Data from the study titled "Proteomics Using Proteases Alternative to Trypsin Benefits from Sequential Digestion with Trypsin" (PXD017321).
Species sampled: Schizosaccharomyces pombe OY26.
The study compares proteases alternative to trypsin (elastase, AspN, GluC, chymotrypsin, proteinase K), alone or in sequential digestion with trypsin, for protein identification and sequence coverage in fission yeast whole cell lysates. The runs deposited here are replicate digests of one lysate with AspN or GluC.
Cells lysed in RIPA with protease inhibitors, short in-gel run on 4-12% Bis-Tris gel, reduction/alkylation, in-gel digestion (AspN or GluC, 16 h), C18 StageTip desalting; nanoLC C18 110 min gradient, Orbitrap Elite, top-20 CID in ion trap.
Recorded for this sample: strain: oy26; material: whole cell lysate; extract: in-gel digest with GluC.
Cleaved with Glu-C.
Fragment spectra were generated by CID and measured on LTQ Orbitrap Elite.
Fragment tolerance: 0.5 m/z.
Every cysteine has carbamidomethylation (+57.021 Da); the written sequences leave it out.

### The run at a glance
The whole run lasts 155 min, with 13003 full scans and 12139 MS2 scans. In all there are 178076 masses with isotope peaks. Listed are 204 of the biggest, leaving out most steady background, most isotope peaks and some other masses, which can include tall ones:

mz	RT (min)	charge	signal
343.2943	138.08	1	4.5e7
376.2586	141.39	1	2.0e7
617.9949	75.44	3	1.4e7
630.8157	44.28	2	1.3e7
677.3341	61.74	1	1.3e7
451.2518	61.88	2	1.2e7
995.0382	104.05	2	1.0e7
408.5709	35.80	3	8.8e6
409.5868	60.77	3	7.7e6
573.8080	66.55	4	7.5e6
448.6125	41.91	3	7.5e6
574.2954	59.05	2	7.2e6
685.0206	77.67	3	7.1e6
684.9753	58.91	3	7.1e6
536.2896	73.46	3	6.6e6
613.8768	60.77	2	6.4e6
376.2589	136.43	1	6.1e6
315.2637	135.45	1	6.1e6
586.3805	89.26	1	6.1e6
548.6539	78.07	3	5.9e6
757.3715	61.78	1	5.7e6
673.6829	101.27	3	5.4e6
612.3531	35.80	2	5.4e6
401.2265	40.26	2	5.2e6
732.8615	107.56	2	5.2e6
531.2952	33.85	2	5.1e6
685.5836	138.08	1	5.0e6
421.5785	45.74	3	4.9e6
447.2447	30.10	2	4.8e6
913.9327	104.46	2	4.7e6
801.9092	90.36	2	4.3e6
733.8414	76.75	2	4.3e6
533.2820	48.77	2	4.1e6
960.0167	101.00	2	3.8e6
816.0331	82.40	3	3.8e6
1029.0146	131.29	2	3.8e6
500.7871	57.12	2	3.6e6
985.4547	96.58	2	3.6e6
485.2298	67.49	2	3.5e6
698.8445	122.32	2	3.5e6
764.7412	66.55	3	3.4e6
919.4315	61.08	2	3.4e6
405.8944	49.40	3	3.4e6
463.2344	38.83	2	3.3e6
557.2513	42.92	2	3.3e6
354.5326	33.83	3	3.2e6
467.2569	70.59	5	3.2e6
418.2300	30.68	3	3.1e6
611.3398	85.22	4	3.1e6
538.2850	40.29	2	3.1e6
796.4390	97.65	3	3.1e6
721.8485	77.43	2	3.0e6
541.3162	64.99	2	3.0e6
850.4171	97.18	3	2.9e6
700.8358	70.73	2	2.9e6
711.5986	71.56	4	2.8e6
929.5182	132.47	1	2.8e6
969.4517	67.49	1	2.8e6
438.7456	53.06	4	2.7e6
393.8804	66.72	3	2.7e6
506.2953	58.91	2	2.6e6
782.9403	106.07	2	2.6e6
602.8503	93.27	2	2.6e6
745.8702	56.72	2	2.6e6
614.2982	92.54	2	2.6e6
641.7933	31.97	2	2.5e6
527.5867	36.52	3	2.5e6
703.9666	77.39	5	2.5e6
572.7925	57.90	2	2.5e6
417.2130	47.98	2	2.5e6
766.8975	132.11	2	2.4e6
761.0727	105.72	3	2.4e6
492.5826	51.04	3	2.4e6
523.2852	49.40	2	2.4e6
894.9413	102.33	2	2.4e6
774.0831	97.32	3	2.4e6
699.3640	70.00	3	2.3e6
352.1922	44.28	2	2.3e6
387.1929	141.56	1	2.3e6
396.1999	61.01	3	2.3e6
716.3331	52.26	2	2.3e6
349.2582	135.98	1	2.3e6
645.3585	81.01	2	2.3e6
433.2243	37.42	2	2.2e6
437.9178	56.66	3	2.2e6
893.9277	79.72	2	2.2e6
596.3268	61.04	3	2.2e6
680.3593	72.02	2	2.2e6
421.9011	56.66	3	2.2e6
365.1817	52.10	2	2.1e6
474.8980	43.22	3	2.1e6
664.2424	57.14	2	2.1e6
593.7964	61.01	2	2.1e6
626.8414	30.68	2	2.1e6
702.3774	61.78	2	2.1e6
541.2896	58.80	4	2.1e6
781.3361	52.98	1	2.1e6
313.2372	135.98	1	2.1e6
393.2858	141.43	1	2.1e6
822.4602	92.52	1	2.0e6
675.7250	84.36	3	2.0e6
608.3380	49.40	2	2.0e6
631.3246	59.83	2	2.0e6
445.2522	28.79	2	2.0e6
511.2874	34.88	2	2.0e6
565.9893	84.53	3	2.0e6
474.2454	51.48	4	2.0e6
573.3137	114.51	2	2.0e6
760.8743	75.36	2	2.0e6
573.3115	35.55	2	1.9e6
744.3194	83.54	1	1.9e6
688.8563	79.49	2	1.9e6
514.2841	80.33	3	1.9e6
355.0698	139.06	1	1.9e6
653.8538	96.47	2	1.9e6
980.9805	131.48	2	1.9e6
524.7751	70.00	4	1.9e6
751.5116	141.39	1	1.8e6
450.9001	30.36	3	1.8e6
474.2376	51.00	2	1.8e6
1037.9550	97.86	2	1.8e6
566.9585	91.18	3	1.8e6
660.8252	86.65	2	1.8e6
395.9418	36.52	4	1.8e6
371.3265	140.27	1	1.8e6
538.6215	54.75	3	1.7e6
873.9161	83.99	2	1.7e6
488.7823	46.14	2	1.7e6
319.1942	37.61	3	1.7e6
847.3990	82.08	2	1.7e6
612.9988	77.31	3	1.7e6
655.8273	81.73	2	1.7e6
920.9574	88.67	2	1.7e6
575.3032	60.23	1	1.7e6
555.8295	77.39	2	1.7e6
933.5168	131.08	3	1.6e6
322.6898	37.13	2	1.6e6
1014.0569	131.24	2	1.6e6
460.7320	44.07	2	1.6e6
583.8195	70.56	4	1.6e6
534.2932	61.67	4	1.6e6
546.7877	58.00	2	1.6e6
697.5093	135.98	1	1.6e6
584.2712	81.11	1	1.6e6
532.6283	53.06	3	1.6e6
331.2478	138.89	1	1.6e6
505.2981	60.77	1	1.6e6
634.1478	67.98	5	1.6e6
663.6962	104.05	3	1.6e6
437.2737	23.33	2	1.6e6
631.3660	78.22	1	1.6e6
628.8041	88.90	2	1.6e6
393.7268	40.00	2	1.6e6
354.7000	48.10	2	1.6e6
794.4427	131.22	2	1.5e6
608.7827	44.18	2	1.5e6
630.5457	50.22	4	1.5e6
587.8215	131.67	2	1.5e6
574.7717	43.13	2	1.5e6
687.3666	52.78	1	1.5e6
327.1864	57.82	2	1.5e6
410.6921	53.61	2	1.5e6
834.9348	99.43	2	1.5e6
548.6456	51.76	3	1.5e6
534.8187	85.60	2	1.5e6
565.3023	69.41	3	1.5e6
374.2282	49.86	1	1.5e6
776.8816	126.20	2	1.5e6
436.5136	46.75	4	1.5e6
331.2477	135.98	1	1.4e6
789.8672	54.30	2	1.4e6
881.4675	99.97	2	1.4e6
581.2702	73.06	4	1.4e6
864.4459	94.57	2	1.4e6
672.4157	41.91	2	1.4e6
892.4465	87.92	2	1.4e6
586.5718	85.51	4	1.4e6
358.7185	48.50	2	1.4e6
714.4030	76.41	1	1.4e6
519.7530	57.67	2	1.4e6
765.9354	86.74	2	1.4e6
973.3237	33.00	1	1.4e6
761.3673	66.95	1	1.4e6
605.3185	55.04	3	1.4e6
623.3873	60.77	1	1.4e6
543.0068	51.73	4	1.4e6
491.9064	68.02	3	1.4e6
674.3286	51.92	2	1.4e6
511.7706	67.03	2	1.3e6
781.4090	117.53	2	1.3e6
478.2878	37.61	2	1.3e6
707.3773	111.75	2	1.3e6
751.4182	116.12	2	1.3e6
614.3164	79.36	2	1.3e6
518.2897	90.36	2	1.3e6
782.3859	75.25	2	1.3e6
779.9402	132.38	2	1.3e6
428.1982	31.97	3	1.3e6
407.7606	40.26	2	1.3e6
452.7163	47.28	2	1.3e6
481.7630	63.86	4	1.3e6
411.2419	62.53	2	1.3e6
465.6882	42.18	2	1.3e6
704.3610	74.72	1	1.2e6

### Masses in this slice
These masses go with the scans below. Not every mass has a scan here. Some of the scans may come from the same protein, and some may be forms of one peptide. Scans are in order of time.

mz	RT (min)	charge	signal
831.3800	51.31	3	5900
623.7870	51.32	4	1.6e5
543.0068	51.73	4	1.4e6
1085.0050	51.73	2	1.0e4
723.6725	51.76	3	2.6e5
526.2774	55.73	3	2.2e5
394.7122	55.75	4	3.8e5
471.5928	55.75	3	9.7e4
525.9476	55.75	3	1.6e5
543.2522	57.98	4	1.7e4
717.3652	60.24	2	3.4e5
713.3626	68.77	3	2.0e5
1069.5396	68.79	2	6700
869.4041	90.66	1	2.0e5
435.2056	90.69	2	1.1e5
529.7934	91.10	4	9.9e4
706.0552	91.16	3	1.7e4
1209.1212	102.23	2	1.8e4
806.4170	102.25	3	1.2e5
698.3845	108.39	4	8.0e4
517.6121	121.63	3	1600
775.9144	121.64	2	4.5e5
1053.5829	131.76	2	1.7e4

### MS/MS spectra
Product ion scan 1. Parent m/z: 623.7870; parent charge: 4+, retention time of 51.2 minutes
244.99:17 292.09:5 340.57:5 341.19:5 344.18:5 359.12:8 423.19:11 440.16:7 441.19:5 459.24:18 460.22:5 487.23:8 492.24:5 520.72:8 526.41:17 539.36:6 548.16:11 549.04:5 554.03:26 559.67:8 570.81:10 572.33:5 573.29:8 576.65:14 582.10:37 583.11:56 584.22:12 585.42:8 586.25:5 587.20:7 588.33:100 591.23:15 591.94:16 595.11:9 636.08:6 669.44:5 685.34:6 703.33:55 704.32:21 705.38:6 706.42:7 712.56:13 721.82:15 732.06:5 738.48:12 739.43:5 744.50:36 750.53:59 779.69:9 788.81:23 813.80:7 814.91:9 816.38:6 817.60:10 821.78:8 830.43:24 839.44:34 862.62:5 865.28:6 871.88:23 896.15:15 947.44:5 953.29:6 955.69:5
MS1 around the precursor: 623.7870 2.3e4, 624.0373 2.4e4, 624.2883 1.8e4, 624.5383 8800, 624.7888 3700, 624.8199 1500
Assigned peaks: 244.99 -> y2 +PE; 359.12 -> y3 +N; 487.23 -> y4 +K; 588.33 -> y5 +T; 703.33 -> y6 +D; 816.38 -> y7 +I; 871.88 -> y15^2; 955.69 -> y17^2 +PA; 423.19 -> b4; 583.11 -> b5 +C; 292.09 -> b5^2; 865.28 -> b8 +PAN; 526.41 -> b9^2 +W; 788.81 -> b14^2; 685.34 -> y6-18; 721.82 -> y13^2 or b13-18^2; 584.22 -> b5 13C; 704.32 -> y6 13C
What it could be:
1) HGEVCPANWHKGSDTIDTKNPE [99%]
Protein: Peroxiredoxin tpx1 (tpx1, O74887)

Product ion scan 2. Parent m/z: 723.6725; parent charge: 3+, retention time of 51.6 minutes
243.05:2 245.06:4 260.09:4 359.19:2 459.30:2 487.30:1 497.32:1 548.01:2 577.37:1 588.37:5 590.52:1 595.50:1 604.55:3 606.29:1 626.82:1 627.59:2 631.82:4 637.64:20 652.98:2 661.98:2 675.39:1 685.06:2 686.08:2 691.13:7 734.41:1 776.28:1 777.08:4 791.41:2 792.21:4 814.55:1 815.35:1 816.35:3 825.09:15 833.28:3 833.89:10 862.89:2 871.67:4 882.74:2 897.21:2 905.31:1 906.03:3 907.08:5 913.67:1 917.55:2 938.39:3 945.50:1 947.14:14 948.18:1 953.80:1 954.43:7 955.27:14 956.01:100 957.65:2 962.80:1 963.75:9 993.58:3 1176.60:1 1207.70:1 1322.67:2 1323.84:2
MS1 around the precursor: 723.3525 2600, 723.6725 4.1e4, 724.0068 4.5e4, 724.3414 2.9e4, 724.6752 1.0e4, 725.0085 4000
Against scan 1, the neutral mass is about 323.12 Da lighter. Shared peaks include that scan's y2, y3, y5, y7, y15^2 and y17^2. Moved by the same mass: that scan's b5 to 260.09 (b2 here).
Assigned peaks: 245.06 -> y2 +PE; 359.19 -> y3 +N; 588.37 -> y5 +TK; 816.35 -> y7 +ID; 917.55 -> y8 +T; 652.98 -> y12^2; 871.67 -> y15^2 +NWH; 907.08 -> y16^2 +A; 955.27 -> y17^2 +P; 637.64 -> y17^3; 260.09 -> b2 +VC; 993.58 -> b8; 906.03 -> b16^2; 947.14 -> y17-17^2
What it could be:
1) VCPANWHKGSDTIDTKNPE [99%]
Protein: Peroxiredoxin tpx1 (tpx1, O74887)

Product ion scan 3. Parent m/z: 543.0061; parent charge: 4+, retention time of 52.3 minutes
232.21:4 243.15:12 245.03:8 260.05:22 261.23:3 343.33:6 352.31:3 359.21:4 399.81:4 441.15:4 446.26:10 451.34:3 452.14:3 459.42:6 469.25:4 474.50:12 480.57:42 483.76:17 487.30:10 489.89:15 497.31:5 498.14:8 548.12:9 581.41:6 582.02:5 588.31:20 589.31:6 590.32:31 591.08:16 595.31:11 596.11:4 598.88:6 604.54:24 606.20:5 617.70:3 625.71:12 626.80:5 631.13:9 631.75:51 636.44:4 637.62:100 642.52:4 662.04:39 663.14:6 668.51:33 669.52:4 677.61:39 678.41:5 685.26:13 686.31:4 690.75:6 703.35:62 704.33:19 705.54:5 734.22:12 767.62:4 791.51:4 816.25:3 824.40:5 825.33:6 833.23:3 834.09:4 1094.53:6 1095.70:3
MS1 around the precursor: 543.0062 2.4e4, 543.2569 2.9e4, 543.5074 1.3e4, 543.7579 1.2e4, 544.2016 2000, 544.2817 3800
The same neutral mass as scan 2, at another charge. Shared peaks include that scan's b2, y2, y3, y5 and y17^3.
Assigned peaks: 245.03 -> y2 +PE; 359.21 -> y3 +N; 487.30 -> y4 +K; 588.31 -> y5 +T; 703.35 -> y6 +D; 637.62 -> y17^3; 260.05 -> b2 +VC; 677.61 -> b12^2; 734.22 -> b13^2 +I; 489.89 -> b13^3; 791.51 -> b14^2 +D; 604.54 -> b16^3 +TK; 469.25 -> y4-18; 668.51 -> b12-18^2; 232.21 -> a2; 589.31 -> y5 13C; 704.33 -> y6 13C
What it could be:
1) VCPANWHKGSDTIDTKNPE [99%]
Protein: Peroxiredoxin tpx1 (tpx1, O74887)

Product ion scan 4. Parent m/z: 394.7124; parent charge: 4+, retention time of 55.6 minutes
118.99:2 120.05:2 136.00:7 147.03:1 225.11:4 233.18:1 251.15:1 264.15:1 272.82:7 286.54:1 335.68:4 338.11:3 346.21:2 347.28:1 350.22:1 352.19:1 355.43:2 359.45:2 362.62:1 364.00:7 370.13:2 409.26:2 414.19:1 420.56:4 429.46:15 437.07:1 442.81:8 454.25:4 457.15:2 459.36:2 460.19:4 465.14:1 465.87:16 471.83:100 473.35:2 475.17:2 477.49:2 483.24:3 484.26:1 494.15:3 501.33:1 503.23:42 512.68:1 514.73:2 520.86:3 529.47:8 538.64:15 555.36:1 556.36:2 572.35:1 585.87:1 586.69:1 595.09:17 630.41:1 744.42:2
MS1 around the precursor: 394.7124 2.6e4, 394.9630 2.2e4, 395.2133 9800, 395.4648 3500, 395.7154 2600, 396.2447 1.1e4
Assigned peaks: 744.42 -> y6; 429.46 -> y7^2 +I; 503.23 -> y8^2 +F; 335.68 -> y8^3; 538.64 -> y9^2 +A; 595.09 -> y10^2 +L; 442.81 -> y11^3 +H; 471.83 -> y12^3 +S; 483.24 -> b4-18; 484.26 -> b4-18 13C
What it could be:
1) YSHLAFINTPRKE [99%]
Protein: Peroxiredoxin tpx1 (tpx1, O74887)

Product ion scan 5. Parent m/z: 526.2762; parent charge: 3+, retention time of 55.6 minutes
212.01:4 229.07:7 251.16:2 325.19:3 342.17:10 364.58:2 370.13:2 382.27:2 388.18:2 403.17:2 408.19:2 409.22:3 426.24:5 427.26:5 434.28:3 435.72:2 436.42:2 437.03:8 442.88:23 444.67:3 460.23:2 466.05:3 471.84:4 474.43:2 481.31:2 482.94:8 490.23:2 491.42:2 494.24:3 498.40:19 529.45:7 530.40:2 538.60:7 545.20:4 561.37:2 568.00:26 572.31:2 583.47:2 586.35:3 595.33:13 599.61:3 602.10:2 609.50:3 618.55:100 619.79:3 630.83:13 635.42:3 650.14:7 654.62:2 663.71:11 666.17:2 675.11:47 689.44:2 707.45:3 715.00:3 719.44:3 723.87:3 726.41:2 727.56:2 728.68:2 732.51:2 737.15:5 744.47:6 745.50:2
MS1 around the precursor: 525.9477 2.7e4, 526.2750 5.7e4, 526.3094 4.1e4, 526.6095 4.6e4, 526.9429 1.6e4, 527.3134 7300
Assigned peaks: 529.45 -> y4; 595.33 -> y10^2; 663.71 -> y11^2 +H; 251.16 -> b2 +YS; 388.18 -> b3 +H; 719.44 -> b6 +LAF; 530.40 -> y4 13C
What it could be:
1) YSHLAFIN[Deamidated]TPRKE [85%]
Protein: Peroxiredoxin tpx1 (tpx1, O74887)

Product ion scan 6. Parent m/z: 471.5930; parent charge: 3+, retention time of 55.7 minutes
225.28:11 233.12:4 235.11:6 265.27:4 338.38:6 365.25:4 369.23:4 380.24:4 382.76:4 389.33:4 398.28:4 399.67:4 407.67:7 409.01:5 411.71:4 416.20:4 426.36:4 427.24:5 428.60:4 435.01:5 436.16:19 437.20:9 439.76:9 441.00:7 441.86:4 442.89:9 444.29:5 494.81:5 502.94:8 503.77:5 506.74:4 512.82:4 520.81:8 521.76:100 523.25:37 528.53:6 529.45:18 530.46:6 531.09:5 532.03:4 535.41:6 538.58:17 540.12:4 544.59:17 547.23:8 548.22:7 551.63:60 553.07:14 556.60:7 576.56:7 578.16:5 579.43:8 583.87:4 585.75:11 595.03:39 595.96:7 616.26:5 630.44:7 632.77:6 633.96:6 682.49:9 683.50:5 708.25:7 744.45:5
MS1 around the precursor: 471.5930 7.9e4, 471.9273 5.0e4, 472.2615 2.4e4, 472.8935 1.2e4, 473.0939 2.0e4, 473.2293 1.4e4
Relative to scan 4, this peptide measures about 163.06 Da lighter. The two peak together, so the shorter may have broken off the longer in the ion source. Shared peaks include that scan's y6, y8^2, y9^2 and y10^2.
Assigned peaks: 529.45 -> y4; 630.44 -> y5 +T; 744.45 -> y6 +N; 502.94 -> y8^2 +FI; 538.58 -> y9^2 +A; 595.03 -> y10^2 +L; 225.28 -> b2 +SH; 442.89 -> b8^2 or y11^3; 530.46 -> y4 13C
What it could be:
1) SHLAFINTPRKE [99%]
Protein: Peroxiredoxin tpx1 (tpx1, O74887)

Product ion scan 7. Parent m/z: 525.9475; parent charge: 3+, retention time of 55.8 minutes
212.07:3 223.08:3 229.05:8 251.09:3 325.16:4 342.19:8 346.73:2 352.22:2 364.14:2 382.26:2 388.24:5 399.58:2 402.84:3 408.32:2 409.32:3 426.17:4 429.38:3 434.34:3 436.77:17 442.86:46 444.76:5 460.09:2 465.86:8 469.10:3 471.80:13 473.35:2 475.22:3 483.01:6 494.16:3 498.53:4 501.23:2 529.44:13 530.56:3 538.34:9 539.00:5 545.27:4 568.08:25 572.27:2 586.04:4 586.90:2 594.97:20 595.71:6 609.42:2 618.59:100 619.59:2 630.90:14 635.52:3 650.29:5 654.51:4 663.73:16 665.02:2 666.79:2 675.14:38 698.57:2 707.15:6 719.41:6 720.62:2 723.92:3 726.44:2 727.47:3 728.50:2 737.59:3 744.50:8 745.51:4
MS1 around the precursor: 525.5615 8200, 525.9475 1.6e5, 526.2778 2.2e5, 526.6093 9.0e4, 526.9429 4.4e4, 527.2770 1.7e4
The same neutral mass as scan 4, at another charge and at about the same time. Recurring here: scan 4's y6, y9^2, y10^2, y11^3 and y12^3.
Assigned peaks: 529.44 -> y4; 744.50 -> y6 +NT; 538.34 -> y9^2 +AFI; 594.97 -> y10^2 +L; 663.73 -> y11^2 +H; 442.86 -> y11^3; 471.80 -> y12^3 +S; 388.24 -> b3 +YSH; 719.41 -> b6 +LAF; 436.77 -> y11-18^3; 530.56 -> y4 13C; 745.51 -> y6 13C
What it could be:
1) YSHLAFINTPRKE [99%]
Protein: Peroxiredoxin tpx1 (tpx1, O74887)

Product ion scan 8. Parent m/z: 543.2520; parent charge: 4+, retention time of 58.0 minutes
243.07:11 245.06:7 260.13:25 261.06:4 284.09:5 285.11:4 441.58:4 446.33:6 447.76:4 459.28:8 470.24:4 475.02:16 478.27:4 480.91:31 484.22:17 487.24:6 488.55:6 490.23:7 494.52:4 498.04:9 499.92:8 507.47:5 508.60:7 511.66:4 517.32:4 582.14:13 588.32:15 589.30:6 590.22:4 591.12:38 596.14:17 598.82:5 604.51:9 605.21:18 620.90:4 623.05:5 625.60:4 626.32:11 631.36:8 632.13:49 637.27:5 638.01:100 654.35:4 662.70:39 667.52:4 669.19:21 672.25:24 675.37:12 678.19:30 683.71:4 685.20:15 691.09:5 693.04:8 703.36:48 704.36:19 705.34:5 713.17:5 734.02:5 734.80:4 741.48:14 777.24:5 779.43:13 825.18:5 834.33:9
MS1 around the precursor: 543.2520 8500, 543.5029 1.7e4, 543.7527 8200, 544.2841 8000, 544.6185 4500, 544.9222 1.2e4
Relative to scan 2, the neutral mass is about 0.98 Da heavier. The peaks in common include that scan's b2, y2, y5 and y17^3.
Assigned peaks: 245.06 -> y2 +PE; 487.24 -> y4 +KN; 588.32 -> y5 +T; 703.36 -> y6 +D; 638.01 -> y17^3; 260.13 -> b2 +VC; 498.04 -> b8^2; 678.19 -> b12^2; 675.37 -> b18^3; 589.30 -> y5 13C; 704.36 -> y6 13C
What it could be:
1) VCPAN[Deamidated]WHKGSDTIDTKNPE [80%]
Protein: Peroxiredoxin tpx1 (tpx1, O74887), if the peptide is right

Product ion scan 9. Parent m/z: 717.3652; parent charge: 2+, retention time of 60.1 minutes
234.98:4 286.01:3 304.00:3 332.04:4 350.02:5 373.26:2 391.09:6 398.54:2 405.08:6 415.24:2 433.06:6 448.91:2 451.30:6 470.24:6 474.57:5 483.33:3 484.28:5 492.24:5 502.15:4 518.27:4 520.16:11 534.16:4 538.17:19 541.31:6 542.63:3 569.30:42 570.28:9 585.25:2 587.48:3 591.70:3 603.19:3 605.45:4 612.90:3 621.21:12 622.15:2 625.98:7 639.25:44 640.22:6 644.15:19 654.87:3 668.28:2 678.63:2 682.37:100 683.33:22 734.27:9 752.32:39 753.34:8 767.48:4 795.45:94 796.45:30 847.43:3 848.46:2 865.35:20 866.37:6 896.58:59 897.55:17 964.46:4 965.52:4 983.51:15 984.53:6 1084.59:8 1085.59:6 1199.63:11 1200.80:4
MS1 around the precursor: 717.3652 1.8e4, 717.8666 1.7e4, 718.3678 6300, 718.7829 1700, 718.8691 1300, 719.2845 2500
Assigned peaks: 234.98 -> y2 +SE; 350.02 -> y3 +D; 538.17 -> y5 +ST; 639.25 -> y6 +T; 752.32 -> y7 +L; 865.35 -> y8 +I; 964.46 -> y9 +V; 470.24 -> b4; 569.30 -> b5 +V; 682.37 -> b6 +I; 795.45 -> b7 +L; 896.58 -> b8 +T; 983.51 -> b9 +S; 1084.59 -> b10 +T; 1199.63 -> b11 +D; 644.15 -> b12^2 +S; 332.04 -> y3-18; 433.06 -> y4-18; 520.16 -> y5-18; 621.21 -> y6-18; 734.27 -> y7-18; 847.43 -> y8-18; 965.52 -> b9-18; 541.31 -> a5; 767.48 -> a7; 570.28 -> b5 13C; 622.15 -> y6-18 13C; 640.22 -> y6 13C; 683.33 -> b6 13C; 753.34 -> y7 13C; 796.45 -> b7 13C; 866.37 -> y8 13C; 897.55 -> b8 13C; 984.53 -> b9 13C; 1085.59 -> b10 13C; 1200.80 -> b11 13C
What it could be:
1) RNAQVILTSTDSE [99%]
Protein: Peroxiredoxin tpx1 (tpx1, O74887)

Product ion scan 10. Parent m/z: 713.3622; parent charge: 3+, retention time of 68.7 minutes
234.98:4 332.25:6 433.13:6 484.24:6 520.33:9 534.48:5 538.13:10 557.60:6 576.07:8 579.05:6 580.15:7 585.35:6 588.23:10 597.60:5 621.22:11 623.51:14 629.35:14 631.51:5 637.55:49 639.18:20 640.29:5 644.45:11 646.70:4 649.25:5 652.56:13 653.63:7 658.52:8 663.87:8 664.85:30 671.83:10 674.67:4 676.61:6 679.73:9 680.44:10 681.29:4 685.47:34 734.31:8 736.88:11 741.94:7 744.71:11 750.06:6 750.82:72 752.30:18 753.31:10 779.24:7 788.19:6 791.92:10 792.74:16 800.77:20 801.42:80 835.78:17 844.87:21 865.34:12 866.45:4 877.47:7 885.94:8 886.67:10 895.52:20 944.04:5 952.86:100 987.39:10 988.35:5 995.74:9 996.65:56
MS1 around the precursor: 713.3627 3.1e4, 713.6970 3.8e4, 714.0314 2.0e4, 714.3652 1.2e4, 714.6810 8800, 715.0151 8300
Compared with scan 9, the neutral mass is about 704.35 Da heavier. Shared peaks include scan 9's y2, y5, y6, y7 and y8.
Assigned peaks: 234.98 -> y2 +SE; 538.13 -> y5 +STD; 639.18 -> y6 +T; 752.30 -> y7 +L; 865.34 -> y8 +I; 588.23 -> b11^2; 637.55 -> b12^2 +V; 750.82 -> b14^2 +IL; 801.42 -> b15^2 +T; 844.87 -> b16^2 +S; 952.86 -> b18^2 +TD; 433.13 -> y4-18; 621.22 -> y6-18; 734.31 -> y7-18; 791.92 -> b15-18^2; 885.94 -> b17-18^2; 640.29 -> y6 13C; 753.31 -> y7 13C; 866.45 -> y8 13C
What it could be:
1) AASKFAERNAQVILTSTDSE [90%]
Protein: Peroxiredoxin tpx1 (tpx1, O74887)

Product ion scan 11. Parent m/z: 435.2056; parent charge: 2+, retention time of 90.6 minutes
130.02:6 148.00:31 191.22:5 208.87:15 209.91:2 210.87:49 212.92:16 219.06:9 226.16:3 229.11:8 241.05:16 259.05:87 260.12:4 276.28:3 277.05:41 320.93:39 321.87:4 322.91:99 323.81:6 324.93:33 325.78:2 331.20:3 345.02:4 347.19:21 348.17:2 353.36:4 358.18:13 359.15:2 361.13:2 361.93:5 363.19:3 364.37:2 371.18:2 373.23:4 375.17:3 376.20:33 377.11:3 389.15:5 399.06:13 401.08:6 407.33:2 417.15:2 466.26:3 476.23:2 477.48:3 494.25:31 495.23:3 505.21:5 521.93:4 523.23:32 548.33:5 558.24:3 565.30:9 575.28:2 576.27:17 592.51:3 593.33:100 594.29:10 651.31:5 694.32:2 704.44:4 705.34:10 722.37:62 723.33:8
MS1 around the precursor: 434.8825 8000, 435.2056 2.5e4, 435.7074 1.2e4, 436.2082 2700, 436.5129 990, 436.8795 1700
Assigned peaks: 148.00 -> y1 +E; 277.05 -> y2 +E; 376.20 -> y3 +V; 523.23 -> y4 +F; 651.31 -> y5 +Q; 219.06 -> b2 +AF; 347.19 -> b3 +Q; 494.25 -> b4 +F; 593.33 -> b5 +V; 722.37 -> b6 +E; 130.02 -> y1-18; 358.18 -> y3-18; 505.21 -> y4-18; 476.23 -> b4-18; 575.28 -> b5-18; 576.27 -> b5-17; 704.44 -> b6-18; 705.34 -> b6-17; 191.22 -> a2; 466.26 -> a4; 565.30 -> a5; 359.15 -> y3-18 13C; 377.11 -> y3 13C; 495.23 -> b4 13C; 594.29 -> b5 13C; 723.33 -> b6 13C
What it could be:
1) AFQFVEE [99%]
Protein: Peroxiredoxin tpx1 (tpx1, O74887)

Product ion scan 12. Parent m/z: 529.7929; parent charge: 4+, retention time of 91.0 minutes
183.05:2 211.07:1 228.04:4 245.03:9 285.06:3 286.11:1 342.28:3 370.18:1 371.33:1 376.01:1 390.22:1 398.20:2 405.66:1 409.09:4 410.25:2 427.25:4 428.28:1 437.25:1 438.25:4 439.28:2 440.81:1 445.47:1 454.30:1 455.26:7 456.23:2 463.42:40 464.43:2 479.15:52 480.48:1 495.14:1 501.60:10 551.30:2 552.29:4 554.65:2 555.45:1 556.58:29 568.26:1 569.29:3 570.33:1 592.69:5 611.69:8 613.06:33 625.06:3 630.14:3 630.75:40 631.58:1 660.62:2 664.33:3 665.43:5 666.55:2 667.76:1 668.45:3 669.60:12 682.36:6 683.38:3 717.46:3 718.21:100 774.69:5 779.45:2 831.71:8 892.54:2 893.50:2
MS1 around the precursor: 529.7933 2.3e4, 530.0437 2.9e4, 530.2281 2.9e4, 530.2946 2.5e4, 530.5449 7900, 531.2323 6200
Assigned peaks: 463.42 -> y8^2; 556.58 -> y10^2 +AD; 613.06 -> y11^2 +L; 669.60 -> y12^2 +L; 718.21 -> y13^2 +P; 479.15 -> y13^3; 774.69 -> y14^2 +I; 831.71 -> y15^2 +N; 630.75 -> y18^3 +GGI; 228.04 -> b3 +GGL; 285.06 -> b4 +G; 342.28 -> b5 +G; 455.26 -> b6 +I; 569.29 -> b7 +N; 682.36 -> b8 +I; 892.54 -> b10 +PL; 551.30 -> b7-18; 552.29 -> b7-17; 664.33 -> b8-18; 665.43 -> b8-17; 456.23 -> b6 13C; 570.33 -> b7 13C; 666.55 -> b8-17 13C; 683.38 -> b8 13C
What it could be:
1) GGLGGINIPLLADPSHKVSRD [99%]
Protein: Peroxiredoxin tpx1 (tpx1, O74887)

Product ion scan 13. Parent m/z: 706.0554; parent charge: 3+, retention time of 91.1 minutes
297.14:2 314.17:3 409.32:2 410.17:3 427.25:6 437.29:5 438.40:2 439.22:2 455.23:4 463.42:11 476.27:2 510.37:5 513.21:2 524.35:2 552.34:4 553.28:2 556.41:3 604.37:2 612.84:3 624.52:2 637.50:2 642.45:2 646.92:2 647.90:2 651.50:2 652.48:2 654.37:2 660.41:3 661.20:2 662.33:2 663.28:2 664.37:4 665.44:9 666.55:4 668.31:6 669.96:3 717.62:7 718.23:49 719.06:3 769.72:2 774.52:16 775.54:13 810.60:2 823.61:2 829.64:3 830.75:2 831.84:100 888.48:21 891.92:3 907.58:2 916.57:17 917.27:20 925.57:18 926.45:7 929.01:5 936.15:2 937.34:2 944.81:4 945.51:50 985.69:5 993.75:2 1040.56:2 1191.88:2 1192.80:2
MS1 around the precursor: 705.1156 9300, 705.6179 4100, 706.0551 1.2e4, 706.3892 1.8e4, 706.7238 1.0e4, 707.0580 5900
Same neutral mass as scan 12, at another charge and at about the same time. The peaks in common include scan 12's b6, y8^2, y10^2, y11^2, y13^2, y14^2 and y15^2.
Assigned peaks: 476.27 -> y4; 604.37 -> y5 +K; 925.57 -> y8 +PSH; 463.42 -> y8^2; 1040.56 -> y9 +D; 556.41 -> y10^2 +A; 612.84 -> y11^2 +L; 718.23 -> y13^2 +PL; 774.52 -> y14^2 +I; 831.84 -> y15^2 +N; 888.48 -> y16^2 +I; 916.57 -> y17^2 +G; 945.51 -> y18^2 +G; 455.23 -> b6; 437.29 -> b6-18; 552.34 -> b7-17; 664.37 -> b8-18; 665.44 -> b8-17; 553.28 -> b7-17 13C; 666.55 -> b8-17 13C; 926.45 -> y8 13C
What it could be:
1) GGLGGINIPLLADPSHKVSRD [99%]
Protein: Peroxiredoxin tpx1 (tpx1, O74887)

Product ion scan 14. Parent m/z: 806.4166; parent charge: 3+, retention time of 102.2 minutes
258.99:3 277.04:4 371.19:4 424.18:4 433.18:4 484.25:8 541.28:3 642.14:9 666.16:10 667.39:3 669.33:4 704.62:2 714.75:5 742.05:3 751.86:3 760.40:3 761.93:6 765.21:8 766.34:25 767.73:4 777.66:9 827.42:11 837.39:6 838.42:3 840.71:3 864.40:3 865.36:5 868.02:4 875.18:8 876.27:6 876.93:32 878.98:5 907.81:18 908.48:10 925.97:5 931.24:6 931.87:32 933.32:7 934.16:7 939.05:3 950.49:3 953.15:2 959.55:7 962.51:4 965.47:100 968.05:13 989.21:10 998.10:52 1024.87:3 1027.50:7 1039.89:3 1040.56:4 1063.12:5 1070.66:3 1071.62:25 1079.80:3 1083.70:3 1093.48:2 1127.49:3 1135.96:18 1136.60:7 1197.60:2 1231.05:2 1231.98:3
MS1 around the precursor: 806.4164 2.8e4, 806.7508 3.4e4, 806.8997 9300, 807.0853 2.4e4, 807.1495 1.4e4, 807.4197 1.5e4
Assigned peaks: 277.04 -> y2 +EE; 424.18 -> y3 +F; 666.16 -> y6 +NGA; 765.21 -> y7 +V; 864.40 -> y8 +V; 1093.48 -> y11 +GTA; 939.05 -> y18^2; 371.19 -> b3 +[Acetyl]-SLQ; 484.25 -> b4 +I; 541.28 -> b5 +G; 669.33 -> b6 +K; 766.34 -> b7 +P; 837.39 -> b8 +A; 777.66 -> b15^2; 827.42 -> b16^2 +V; 876.93 -> b17^2 +V; 258.99 -> y2-18; 989.21 -> b20-17^2; 838.42 -> b8 13C
What it could be:
1) [Acetyl]-SLQIGKPAPDFKGTAVVNGAFEE [99%]
Protein: Peroxiredoxin tpx1 (tpx1, O74887)

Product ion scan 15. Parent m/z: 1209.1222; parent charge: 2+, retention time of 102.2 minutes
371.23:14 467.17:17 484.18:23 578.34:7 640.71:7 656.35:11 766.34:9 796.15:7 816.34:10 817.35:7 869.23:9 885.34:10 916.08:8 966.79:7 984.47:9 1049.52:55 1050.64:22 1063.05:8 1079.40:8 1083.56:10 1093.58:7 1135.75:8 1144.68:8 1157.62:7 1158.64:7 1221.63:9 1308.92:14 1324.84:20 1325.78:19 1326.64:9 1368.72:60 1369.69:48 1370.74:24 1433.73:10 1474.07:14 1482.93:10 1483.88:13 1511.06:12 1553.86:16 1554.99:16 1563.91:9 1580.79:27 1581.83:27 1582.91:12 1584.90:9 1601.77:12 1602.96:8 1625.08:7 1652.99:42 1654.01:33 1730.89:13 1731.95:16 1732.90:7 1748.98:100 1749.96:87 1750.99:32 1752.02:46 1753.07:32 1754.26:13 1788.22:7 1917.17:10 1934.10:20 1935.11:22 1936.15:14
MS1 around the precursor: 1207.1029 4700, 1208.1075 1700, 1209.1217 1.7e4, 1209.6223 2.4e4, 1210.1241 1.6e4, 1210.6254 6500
The same neutral mass as scan 14, in a different charge state and at about the same time. Recurring here: that scan's b3, b4, b7 and y11.
Assigned peaks: 1093.58 -> y11; 1221.63 -> y12 +K; 1368.72 -> y13 +F; 1483.88 -> y14 +D; 1580.79 -> y15 +P; 1748.98 -> y17 +PA; 1934.10 -> y19 +GK; 1144.68 -> y22^2 +LQI; 371.23 -> b3 +[Acetyl]-SLQ; 484.18 -> b4 +I; 766.34 -> b7 +GKP; 1049.52 -> b10 +APD; 1324.84 -> b12 +FK; 1482.93 -> b14 +GT; 1553.86 -> b15 +A; 1652.99 -> b16 +V; 1752.02 -> b17 +V; 1563.91 -> y15-17; 1730.89 -> y17-18; 1731.95 -> y17-17; 467.17 -> b4-17; 1625.08 -> a16; 1050.64 -> b10 13C; 1325.78 -> b12 13C; 1369.69 -> y13 13C; 1554.99 -> b15 13C; 1581.83 -> y15 13C; 1654.01 -> b16 13C; 1732.90 -> y17-17 13C; 1749.96 -> y17 13C; 1753.07 -> b17 13C; 1935.11 -> y19 13C
What it could be:
1) [Acetyl]-SLQIGKPAPDFKGTAVVNGAFEE [99%]
Protein: Peroxiredoxin tpx1 (tpx1, O74887)

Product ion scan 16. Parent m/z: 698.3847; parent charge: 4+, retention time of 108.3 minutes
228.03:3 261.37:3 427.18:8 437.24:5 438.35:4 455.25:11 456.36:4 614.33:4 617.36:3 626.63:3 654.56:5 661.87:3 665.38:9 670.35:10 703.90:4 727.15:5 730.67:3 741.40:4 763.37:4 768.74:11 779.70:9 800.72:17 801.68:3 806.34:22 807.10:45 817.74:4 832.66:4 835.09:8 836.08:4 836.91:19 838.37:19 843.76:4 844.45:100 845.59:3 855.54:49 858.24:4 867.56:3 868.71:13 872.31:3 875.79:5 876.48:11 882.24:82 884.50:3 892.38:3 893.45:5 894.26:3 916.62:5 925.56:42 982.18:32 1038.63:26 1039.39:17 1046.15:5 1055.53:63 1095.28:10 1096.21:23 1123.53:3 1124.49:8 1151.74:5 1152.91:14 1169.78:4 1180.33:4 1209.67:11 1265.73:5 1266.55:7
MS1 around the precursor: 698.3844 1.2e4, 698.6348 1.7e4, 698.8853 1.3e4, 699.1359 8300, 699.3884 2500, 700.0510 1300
Relative to scan 13, this peptide measures about 674.37 Da heavier. Shared peaks include that scan's b6. Moved by the same mass, divided by the ion's charge: scan 13's y8^2 to 800.72 (y14^2 here), y10^2 to 893.45 (y16^2 here), y13^2 to 1055.53 (y19^2 here).
Assigned peaks: 800.72 -> y14^2; 858.24 -> y15^2 +D; 893.45 -> y16^2 +A; 1055.53 -> y19^2 +PLL; 855.54 -> y24^3; 228.03 -> b3 +GGL; 455.25 -> b6 +GGI; 892.38 -> b10; 1265.73 -> b25^2; 844.45 -> b25^3; 882.24 -> b26^3 +I; 437.24 -> b6-18; 665.38 -> b8-17; 427.18 -> a6; 779.70 -> y21^3 or b9; 456.36 -> b6 13C
What it could be:
1) GGLGGINIPLLADPSHKVSRDYGVLIE [99%]
Protein: Peroxiredoxin tpx1 (tpx1, O74887)

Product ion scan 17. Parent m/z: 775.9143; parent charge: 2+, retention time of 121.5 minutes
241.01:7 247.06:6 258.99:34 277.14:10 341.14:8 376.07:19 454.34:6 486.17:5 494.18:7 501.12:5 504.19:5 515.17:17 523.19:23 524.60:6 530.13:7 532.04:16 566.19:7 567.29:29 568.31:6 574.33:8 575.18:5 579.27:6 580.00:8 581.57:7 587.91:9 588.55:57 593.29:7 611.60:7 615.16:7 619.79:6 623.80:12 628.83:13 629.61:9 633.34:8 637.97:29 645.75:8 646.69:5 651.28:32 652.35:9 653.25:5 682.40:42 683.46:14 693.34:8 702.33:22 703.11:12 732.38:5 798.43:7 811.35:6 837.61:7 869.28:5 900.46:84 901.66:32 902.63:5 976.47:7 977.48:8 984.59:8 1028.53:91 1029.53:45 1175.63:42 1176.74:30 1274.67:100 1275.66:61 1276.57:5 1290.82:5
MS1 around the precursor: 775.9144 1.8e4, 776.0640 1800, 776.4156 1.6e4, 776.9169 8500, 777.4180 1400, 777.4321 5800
Against scan 11, the neutral mass is about 681.42 Da heavier. Recurring here: that scan's y2, y3, y4 and y5. Shifted by that mass: that scan's b2 to 900.46 (b8 here), b3 to 1028.53 (b9 here), b4 to 1175.63 (b10 here), b5 to 1274.67 (b11 here).
Assigned peaks: 277.14 -> y2 +EE; 376.07 -> y3 +V; 523.19 -> y4 +F; 651.28 -> y5 +Q; 798.43 -> y6 +F; 869.28 -> y7 +A; 341.14 -> b3 +ALR; 454.34 -> b4 +L; 567.29 -> b5 +L; 682.40 -> b6 +D; 900.46 -> b8 +AF; 1028.53 -> b9 +Q; 1175.63 -> b10 +F; 588.55 -> b10^2; 1274.67 -> b11 +V; 637.97 -> b11^2; 702.33 -> b12^2 +E; 258.99 -> y2-18; 628.83 -> b11-18^2; 568.31 -> b5 13C; 652.35 -> y5 13C; 683.46 -> b6 13C; 1029.53 -> b9 13C; 1176.74 -> b10 13C; 1275.66 -> b11 13C
What it could be:
1) ALRLLDAFQFVEE [99%]
Protein: Peroxiredoxin tpx1 (tpx1, O74887)

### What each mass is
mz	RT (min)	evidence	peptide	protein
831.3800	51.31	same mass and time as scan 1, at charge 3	HGEVCPANWHKGSDTIDTKNPE	tpx1
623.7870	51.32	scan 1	HGEVCPANWHKGSDTIDTKNPE	tpx1
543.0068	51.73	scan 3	VCPANWHKGSDTIDTKNPE	tpx1
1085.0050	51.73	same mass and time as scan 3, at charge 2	VCPANWHKGSDTIDTKNPE	tpx1
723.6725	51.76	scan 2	VCPANWHKGSDTIDTKNPE	tpx1
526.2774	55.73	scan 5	YSHLAFIN[Deamidated]TPRKE	tpx1
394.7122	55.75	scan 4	YSHLAFINTPRKE	tpx1
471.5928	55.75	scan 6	SHLAFINTPRKE	tpx1
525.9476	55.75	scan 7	YSHLAFINTPRKE	tpx1
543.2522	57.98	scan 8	VCPAN[Deamidated]WHKGSDTIDTKNPE (uncertain)	tpx1, if the peptide is right
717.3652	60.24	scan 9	RNAQVILTSTDSE	tpx1
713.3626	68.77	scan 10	AASKFAERNAQVILTSTDSE	tpx1
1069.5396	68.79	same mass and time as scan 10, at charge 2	AASKFAERNAQVILTSTDSE	tpx1
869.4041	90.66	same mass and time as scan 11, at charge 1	AFQFVEE	tpx1
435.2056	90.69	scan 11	AFQFVEE	tpx1
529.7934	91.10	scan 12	GGLGGINIPLLADPSHKVSRD	tpx1
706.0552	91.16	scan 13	GGLGGINIPLLADPSHKVSRD	tpx1
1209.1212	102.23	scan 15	[Acetyl]-SLQIGKPAPDFKGTAVVNGAFEE	tpx1
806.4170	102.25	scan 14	[Acetyl]-SLQIGKPAPDFKGTAVVNGAFEE	tpx1
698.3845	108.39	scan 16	GGLGGINIPLLADPSHKVSRDYGVLIE	tpx1
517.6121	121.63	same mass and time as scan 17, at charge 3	ALRLLDAFQFVEE	tpx1
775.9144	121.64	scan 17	ALRLLDAFQFVEE	tpx1
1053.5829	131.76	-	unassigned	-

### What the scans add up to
- Scans 1, 2, 3, 4, 5, 6, 7, 9, 10, 11, 12, 13, 14, 15, 16 and 17: 11 peptides of Peroxiredoxin tpx1 (tpx1, O74887). These scans cover residues 2-24, 58-117 and 152-186 of its 192 residues. Scan 8 may belong here too.